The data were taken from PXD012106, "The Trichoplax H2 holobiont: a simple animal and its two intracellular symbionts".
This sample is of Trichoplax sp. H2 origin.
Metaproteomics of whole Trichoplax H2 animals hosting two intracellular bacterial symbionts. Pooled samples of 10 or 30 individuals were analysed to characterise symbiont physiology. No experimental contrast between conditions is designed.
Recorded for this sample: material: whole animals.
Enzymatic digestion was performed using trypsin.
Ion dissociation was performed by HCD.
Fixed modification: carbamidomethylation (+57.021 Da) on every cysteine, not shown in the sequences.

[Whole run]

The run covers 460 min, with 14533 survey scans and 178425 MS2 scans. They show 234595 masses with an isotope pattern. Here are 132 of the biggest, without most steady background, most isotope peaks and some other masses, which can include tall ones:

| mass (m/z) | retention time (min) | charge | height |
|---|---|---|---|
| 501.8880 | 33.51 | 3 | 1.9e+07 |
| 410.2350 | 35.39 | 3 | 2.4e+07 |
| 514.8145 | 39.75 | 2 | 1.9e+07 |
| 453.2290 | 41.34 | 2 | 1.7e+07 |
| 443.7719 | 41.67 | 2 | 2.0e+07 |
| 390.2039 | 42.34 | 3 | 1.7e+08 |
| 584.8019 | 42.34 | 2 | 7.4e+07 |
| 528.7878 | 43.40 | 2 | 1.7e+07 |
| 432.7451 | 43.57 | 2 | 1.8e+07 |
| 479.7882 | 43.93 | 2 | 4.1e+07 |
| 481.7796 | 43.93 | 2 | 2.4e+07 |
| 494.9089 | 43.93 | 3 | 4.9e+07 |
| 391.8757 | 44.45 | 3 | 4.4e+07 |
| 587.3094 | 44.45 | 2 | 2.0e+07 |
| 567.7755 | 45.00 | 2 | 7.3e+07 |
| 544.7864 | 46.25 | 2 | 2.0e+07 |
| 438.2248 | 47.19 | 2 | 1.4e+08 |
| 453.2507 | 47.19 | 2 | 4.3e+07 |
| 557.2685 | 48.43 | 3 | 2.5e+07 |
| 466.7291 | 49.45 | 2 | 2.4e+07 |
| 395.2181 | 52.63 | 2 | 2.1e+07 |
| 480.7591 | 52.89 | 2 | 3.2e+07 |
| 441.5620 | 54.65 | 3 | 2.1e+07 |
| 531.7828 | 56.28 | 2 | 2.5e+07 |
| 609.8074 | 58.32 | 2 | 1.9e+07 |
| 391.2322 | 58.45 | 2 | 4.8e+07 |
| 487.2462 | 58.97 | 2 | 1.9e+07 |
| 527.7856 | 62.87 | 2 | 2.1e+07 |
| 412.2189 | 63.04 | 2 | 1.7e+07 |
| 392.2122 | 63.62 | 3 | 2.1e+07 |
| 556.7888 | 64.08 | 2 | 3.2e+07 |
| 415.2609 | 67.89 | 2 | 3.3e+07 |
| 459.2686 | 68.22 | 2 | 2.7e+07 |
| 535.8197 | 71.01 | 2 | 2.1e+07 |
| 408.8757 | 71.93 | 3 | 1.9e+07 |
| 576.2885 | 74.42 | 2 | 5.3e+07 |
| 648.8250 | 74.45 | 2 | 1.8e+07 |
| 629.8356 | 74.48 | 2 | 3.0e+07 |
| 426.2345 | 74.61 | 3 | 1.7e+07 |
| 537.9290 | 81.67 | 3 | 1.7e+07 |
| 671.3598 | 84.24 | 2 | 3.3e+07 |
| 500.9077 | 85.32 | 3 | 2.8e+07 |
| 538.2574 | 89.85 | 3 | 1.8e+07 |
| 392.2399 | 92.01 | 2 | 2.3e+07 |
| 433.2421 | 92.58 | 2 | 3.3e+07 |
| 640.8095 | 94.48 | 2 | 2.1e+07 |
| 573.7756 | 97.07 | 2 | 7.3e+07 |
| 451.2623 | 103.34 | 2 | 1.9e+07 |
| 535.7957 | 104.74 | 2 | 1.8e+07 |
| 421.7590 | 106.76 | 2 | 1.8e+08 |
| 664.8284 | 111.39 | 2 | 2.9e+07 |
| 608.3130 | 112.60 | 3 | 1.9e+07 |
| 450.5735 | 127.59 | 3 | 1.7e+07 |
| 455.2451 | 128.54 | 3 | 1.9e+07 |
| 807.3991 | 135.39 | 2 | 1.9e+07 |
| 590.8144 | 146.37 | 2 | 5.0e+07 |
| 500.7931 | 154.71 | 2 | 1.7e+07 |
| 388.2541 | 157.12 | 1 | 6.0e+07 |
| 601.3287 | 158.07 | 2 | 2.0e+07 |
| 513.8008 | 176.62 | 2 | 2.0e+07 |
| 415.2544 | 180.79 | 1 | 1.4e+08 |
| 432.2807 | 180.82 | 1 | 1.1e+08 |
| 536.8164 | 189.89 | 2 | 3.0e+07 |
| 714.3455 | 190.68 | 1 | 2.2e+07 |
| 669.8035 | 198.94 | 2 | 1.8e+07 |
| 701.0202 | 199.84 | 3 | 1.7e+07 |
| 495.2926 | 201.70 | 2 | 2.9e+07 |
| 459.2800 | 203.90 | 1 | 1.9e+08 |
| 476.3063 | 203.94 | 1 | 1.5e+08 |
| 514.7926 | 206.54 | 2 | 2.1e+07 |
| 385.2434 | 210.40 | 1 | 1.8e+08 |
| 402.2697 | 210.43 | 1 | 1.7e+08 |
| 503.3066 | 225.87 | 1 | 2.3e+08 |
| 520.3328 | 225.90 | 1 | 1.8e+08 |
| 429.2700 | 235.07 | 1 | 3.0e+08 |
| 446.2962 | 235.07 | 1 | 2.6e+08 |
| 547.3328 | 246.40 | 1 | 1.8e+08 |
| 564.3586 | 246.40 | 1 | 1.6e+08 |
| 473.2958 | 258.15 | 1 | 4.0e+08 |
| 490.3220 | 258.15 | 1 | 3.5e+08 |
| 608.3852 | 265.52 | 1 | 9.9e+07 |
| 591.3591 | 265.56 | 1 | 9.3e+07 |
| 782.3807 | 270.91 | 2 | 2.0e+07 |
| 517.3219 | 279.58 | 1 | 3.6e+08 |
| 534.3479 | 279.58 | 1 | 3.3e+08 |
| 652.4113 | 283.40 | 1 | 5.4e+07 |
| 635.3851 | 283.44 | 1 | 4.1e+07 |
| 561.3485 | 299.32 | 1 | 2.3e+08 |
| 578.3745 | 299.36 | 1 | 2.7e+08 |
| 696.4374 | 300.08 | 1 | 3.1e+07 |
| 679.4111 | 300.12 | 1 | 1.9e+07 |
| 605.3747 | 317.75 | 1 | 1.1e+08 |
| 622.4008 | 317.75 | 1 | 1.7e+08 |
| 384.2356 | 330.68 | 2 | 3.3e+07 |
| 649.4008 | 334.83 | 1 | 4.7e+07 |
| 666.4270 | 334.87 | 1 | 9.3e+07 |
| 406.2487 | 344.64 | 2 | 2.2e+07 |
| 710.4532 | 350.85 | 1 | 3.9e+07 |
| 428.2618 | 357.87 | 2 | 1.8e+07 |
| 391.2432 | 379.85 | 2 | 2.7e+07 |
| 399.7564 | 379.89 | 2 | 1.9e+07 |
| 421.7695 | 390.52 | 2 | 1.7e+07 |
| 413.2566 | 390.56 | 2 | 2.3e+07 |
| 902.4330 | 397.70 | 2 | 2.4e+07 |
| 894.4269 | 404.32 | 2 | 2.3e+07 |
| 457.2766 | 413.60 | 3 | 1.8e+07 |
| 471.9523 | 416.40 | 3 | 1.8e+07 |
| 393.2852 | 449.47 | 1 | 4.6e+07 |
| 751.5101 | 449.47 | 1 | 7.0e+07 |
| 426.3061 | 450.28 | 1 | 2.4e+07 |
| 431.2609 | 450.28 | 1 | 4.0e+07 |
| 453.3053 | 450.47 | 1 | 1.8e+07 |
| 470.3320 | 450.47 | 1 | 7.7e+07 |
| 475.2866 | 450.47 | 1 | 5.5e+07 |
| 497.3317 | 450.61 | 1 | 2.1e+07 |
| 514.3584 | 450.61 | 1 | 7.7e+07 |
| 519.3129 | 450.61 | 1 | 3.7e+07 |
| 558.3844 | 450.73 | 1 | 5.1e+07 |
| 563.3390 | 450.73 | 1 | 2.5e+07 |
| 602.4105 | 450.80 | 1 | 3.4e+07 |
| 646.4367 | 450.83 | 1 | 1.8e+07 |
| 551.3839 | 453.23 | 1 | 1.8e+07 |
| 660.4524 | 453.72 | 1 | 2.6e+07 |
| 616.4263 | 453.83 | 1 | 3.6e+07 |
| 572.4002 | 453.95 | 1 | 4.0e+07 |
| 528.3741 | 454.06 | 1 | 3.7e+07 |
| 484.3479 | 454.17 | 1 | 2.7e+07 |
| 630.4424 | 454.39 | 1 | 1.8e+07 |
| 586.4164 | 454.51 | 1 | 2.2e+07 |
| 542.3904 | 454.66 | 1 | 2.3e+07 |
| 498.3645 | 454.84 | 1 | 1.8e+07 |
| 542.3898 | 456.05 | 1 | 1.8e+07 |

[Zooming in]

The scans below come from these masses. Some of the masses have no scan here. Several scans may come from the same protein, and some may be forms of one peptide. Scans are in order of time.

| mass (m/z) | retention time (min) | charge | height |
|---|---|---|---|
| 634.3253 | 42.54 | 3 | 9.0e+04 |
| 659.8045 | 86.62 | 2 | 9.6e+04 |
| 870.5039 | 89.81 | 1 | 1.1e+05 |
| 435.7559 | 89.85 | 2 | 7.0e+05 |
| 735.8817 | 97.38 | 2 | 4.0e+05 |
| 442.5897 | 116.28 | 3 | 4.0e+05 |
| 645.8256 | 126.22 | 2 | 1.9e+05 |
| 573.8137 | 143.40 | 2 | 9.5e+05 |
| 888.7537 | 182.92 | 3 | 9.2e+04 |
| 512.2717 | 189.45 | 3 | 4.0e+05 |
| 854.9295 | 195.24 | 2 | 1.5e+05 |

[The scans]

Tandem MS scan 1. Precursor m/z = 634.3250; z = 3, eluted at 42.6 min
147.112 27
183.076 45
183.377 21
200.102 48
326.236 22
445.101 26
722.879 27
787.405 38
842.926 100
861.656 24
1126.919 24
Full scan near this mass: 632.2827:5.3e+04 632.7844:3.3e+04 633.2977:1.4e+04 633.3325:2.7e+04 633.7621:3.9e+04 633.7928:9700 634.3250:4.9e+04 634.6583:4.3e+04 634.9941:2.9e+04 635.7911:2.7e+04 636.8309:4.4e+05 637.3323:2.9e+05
Peak identities: 147.112: y1 +K; 722.879: y12^2+; 787.405: y13^2+ +E; 200.102: b2 +AQ; 842.926: y14-NH3^2+; 183.076: b2-NH3
Call: AQQEAVQKEQEEVEKK
How sure: good
Source protein: Cilia- and flagella-associated protein 45 (TRIADDRAFT_20353, B3RIK3, Trichoplax adhaerens)

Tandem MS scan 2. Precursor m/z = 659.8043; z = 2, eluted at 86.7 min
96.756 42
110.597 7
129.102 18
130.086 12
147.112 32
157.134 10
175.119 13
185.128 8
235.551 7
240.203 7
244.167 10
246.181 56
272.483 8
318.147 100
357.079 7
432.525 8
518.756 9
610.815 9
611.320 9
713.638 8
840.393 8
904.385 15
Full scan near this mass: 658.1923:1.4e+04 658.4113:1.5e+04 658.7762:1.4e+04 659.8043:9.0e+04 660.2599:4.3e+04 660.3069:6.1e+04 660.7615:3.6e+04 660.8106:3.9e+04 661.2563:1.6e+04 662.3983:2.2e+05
Peak identities: -
Call: unassigned

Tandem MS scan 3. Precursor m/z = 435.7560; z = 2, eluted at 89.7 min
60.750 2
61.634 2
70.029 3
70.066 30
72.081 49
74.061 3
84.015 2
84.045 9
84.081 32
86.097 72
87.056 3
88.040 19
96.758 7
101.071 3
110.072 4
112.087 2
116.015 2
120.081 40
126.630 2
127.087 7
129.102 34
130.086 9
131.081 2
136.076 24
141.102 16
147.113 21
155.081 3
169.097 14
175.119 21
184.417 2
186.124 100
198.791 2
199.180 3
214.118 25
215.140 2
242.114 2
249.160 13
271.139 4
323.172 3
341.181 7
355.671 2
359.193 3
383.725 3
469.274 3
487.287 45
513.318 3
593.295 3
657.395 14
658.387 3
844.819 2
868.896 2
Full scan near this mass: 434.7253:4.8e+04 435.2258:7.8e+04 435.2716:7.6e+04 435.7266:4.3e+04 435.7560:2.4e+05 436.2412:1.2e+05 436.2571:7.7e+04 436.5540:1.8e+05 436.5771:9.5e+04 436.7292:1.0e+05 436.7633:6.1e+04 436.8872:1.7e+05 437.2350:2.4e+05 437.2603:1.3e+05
Peak identities: 147.113: y1 +K; 487.287: y5; 657.395: y7 +GI; 214.118: b2 +NV; 271.139: b3 +G; 129.102: y1-H2O; 130.086: y1-NH3; 469.274: y5-H2O; 87.056: a1; 186.124: a2; 127.087: int. PG-CO; 155.081: int. PG; 242.114: int. PGS; 341.181: int. PGSV; 70.066: imm P; 72.081: imm V; 84.081: imm K-NH3; 86.097: imm L/I
Call: NVGIPGSVK
How sure: good
Source protein: PRKCA-binding protein (TRIADDRAFT_53974, B3RMJ9, Trichoplax adhaerens)

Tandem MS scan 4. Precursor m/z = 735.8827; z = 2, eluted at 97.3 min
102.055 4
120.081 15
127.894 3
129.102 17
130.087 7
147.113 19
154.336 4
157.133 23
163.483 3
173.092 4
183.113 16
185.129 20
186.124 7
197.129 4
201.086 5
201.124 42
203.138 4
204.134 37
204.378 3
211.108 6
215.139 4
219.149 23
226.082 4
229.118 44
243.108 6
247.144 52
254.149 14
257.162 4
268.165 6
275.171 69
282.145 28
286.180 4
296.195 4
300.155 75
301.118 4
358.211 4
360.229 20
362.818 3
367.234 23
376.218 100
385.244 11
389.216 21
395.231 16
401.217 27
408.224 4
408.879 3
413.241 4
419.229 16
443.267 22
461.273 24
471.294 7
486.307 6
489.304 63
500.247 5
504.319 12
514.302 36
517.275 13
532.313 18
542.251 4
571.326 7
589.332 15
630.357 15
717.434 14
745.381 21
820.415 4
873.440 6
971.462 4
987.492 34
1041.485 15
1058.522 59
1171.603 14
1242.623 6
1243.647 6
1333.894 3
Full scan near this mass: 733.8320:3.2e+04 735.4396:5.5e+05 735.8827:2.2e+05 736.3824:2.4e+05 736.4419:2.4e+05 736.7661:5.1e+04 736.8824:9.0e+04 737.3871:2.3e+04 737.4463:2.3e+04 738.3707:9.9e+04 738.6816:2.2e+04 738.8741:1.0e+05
Peak identities: 147.113: y1 +K; 275.171: y2 +Q; 389.216: y3 +N; 517.275: y4 +Q; 630.357: y5 +L; 745.381: y6 +D; 873.440: y7 +Q; 987.492: y8 +N; 1058.522: y9 +A; 1171.603: y10 +I; 229.118: b2 +EV; 300.155: b3 +A; 413.241: b4 +I; 129.102: y1-H2O; 130.087: y1-NH3; 257.162: y2-H2O; 500.247: y4-NH3; 1041.485: y9-NH3; 211.108: b2-H2O; 282.145: b3-H2O; 395.231: b4-H2O; 102.055: a1; 201.124: a2; 385.244: a4; 157.133: int. AI-CO; 185.129: int. AI; 243.108: int. NQ
Call: EVAIANQDLQNQK
How sure: firm
Source protein: Cilia- and flagella-associated protein 45 (TRIADDRAFT_20353, B3RIK3, Trichoplax adhaerens)

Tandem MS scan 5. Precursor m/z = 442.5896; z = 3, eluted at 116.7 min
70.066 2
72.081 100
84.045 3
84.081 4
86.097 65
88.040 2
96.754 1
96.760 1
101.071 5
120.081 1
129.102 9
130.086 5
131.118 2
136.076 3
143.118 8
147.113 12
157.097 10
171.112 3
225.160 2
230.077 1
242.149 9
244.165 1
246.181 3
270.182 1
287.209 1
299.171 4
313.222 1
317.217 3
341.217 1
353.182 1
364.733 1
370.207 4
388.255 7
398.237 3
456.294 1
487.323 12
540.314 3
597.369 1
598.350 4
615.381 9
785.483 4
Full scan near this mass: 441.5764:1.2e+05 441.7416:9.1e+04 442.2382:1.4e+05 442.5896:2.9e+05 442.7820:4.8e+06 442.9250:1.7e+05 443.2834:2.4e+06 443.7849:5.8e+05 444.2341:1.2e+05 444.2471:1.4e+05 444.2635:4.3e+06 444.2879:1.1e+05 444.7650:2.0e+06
Peak identities: 370.207: b3 +QQI; 540.314: b5 +IG; 353.182: b3-NH3; 101.071: a1; 341.217: int. GLIG; 70.066: imm P; 84.045: imm Q-NH3; 86.097: imm L/I
Call: QQIIGLIGPGSSR
How sure: tentative
Source protein: G-protein coupled receptors family 3 profile domain-containing protein (TRIADDRAFT_25549, B3RY99, Trichoplax adhaerens), if the peptide is right
Likely co-fragmented peptide: VGLQVAAVK (2+), giving 147.113: y1; 157.097: b2; 246.181: y2; 270.182: b3; 317.217: y3; 388.255: y4; 398.237: b4; 487.323: y5; 615.381: y6; 785.483: y8

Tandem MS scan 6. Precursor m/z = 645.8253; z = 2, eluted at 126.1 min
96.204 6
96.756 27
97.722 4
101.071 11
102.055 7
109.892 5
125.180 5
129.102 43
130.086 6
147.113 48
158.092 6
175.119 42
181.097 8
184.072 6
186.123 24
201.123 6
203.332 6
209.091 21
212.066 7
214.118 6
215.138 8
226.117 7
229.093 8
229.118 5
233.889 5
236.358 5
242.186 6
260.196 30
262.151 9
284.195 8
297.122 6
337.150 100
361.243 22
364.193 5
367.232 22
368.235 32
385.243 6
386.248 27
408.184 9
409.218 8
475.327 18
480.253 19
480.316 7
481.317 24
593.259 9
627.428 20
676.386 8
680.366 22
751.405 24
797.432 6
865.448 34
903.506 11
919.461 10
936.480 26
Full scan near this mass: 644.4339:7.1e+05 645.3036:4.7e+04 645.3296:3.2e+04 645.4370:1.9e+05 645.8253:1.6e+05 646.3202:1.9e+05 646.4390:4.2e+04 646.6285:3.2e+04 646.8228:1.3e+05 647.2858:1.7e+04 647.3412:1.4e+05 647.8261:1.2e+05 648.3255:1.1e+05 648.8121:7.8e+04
Peak identities: 175.119: y1 +R; 262.151: y2 +S; 409.218: y3 +F; 480.253: y4 +A; 680.366: y6 +SL; 751.405: y7 +A; 865.448: y8 +N; 936.480: y9 +A; 158.092: y1-NH3; 919.461: y9-NH3; 209.091: b2-H2O; 337.150: b3-H2O; 408.184: b4-H2O; 593.259: b6-H2O; 102.055: a1; 201.123: int. SL; 226.117: int. PQ; 101.071: imm Q
Call: EPQANASLAFSR
How sure: firm
Source protein: PRKCA-binding protein (TRIADDRAFT_53974, B3RMJ9, Trichoplax adhaerens)

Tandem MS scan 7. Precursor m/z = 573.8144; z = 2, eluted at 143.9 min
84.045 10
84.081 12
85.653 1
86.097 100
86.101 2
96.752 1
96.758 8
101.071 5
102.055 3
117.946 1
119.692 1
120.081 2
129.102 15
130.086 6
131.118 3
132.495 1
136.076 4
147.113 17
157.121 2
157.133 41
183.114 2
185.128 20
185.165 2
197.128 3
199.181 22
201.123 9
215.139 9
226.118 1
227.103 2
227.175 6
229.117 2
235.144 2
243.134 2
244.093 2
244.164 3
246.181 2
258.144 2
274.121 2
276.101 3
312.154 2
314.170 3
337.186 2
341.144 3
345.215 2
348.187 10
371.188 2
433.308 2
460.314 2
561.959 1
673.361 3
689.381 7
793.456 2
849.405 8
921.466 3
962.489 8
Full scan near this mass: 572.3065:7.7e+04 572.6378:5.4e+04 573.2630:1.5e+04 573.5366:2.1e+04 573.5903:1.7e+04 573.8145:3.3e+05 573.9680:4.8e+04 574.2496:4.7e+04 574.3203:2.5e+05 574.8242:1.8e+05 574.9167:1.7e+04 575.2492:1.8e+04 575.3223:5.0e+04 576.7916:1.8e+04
Peak identities: 147.113: y1 +K; 246.181: y2 +V; 460.314: y4 +TL; 689.381: y6 +ND; 849.405: y7 +C; 962.489: y8 +L; 185.128: b2 +AI; 129.102: y1-H2O; 130.086: y1-NH3; 157.133: a2; 197.128: int. TL-H2O; 199.181: int. IL-CO; 215.139: int. TL; 227.175: int. IL; 274.121: int. LC; 84.081: imm K-NH3; 86.097: imm L/I
Call: AILCNDTLVK
How sure: firm
Source protein: PRKCA-binding protein (TRIADDRAFT_53974, B3RMJ9, Trichoplax adhaerens)

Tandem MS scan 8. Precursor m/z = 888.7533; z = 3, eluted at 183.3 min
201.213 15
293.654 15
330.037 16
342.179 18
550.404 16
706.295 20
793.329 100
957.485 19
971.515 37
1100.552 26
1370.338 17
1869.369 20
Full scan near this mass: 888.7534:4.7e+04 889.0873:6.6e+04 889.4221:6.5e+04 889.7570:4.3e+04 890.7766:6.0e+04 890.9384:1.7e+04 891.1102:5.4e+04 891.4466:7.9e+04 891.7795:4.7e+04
Peak identities: 706.295: y6; 793.329: y7 +S; 957.485: b9; 342.179: int. INN
Call: VDTDKDGIITTEEINNISDENNSK
How sure: tentative
Source protein: EF-hand domain-containing protein (TRIADDRAFT_56961, B3RX17, Trichoplax adhaerens), if the peptide is right

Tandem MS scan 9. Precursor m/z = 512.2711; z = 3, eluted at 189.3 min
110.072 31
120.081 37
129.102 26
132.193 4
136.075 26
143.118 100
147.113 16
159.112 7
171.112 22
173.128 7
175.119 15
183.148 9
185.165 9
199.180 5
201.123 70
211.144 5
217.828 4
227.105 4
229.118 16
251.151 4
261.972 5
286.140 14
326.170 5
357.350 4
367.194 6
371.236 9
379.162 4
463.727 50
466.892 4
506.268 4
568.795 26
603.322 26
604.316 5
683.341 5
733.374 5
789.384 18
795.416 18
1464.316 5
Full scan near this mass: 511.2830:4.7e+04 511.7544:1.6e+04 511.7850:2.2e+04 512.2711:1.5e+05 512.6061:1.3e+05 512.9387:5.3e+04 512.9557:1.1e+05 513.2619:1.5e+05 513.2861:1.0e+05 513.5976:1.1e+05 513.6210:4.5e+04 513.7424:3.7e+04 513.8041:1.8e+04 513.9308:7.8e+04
Peak identities: 175.119: y1 +R; 506.268: y4 +AYP; 603.322: y5 +P; 789.384: y7 +GE; 463.727: y8^2+ +H; 568.795: y10^2+ +PI; 171.112: b2 +GL; 286.140: b3 +D; 143.118: a2; 183.148: int. LP-CO; 201.123: int. LD-CO; 211.144: int. LP; 229.118: int. LD; 251.151: int. IH; 326.170: int. DLP; 110.072: imm H; 136.075: imm Y
Call: GLDLPIHGEPAYPR
How sure: firm
Source protein: Ammonium transporter (TRIADDRAFT_33117, B3SC46, Trichoplax adhaerens)

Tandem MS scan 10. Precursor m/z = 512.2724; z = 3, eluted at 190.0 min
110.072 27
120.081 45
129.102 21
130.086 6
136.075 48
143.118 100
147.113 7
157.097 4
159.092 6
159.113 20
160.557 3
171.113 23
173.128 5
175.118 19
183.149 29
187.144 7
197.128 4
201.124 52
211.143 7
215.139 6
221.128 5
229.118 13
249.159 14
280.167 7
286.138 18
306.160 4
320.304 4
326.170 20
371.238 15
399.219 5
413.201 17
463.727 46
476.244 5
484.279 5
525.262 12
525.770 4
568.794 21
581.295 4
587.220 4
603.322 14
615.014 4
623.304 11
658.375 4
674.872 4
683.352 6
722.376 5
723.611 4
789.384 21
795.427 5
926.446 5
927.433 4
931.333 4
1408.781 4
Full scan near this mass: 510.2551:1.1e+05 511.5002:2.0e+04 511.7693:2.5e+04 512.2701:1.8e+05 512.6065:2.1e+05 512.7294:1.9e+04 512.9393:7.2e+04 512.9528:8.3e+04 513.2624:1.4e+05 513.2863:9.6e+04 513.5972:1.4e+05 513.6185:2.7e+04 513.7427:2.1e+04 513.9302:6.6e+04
Same precursor as scan 9. The peaks in common include that scan's b2, b3, y1, y5, y7, y8^2+ and y10^2+.
Peak identities: 175.118: y1 +R; 603.322: y5; 789.384: y7 +GE; 926.446: y8 +H; 463.727: y8^2+; 568.794: y10^2+ +PI; 171.113: b2 +GL; 286.138: b3 +D; 399.219: b4 +L; 143.118: a2; 183.149: int. LP-CO; 201.124: int. LD-CO; 211.143: int. LP; 229.118: int. LD; 326.170: int. DLP; 110.072: imm H; 136.075: imm Y
Call: GLDLPIHGEPAYPR
How sure: firm
Source protein: Ammonium transporter (TRIADDRAFT_33117, B3SC46, Trichoplax adhaerens)

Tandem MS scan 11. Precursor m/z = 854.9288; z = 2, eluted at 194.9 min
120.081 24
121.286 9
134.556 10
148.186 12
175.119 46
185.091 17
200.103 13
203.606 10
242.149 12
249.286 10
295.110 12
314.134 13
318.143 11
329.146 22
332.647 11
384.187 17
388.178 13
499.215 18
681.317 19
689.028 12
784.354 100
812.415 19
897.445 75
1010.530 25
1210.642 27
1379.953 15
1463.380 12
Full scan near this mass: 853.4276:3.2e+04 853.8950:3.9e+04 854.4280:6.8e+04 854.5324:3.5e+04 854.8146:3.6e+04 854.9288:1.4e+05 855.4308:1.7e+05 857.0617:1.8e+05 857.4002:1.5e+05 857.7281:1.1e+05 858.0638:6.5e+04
Peak identities: 175.119: y1 +R; 784.354: y7; 897.445: y8 +I; 1010.530: y9 +I; 1210.642: y11 +SL; 314.134: b3 +DPT; 499.215: b5 +GQ; 812.415: b8 +SLI; 681.317: b7-H2O; 185.091: a2; 384.187: int. PTGQ
Call: DPTGQSLIIGTSNYSR
How sure: good
Source protein: Cilia- and flagella-associated protein 45 (TRIADDRAFT_20353, B3RIK3, Trichoplax adhaerens)

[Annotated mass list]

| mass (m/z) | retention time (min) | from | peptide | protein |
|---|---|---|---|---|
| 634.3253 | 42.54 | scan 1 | AQQEAVQKEQEEVEKK | Cilia- and flagella-associated protein 45 (B3RIK3) |
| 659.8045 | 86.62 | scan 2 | unlabelled | - |
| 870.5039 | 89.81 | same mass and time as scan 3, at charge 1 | NVGIPGSVK | PRKCA-binding protein (B3RMJ9) |
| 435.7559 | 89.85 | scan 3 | NVGIPGSVK | PRKCA-binding protein (B3RMJ9) |
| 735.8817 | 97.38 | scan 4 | EVAIANQDLQNQK | Cilia- and flagella-associated protein 45 (B3RIK3) |
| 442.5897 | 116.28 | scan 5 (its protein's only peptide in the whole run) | QQIIGLIGPGSSR (only a guess) | G-protein coupled receptors family 3 profile domain-containing protein (B3RY99), if the peptide is right (rests on one peptide) |
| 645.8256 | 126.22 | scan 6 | EPQANASLAFSR | PRKCA-binding protein (B3RMJ9) |
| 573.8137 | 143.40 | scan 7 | AILCNDTLVK | PRKCA-binding protein (B3RMJ9) |
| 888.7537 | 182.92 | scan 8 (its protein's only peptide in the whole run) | VDTDKDGIITTEEINNISDENNSK (uncertain) | EF-hand domain-containing protein (B3RX17), if the peptide is right (rests on one peptide) |
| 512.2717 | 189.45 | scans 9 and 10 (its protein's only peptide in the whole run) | GLDLPIHGEPAYPR | Ammonium transporter (B3SC46) (rests on one peptide) |
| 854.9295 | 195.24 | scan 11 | DPTGQSLIIGTSNYSR | Cilia- and flagella-associated protein 45 (B3RIK3) |

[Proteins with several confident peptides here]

- Scans 1, 4 and 11: 3 peptides of Cilia- and flagella-associated protein 45 (TRIADDRAFT_20353, B3RIK3, Trichoplax adhaerens). These scans cover residues 2-17, 220-232 and 358-373 of its 458 residues.
- Scans 3, 6 and 7: 3 peptides of PRKCA-binding protein (TRIADDRAFT_53974, B3RMJ9, Trichoplax adhaerens). These scans cover residues 8-16, 134-143 and 190-201 of its 372 residues.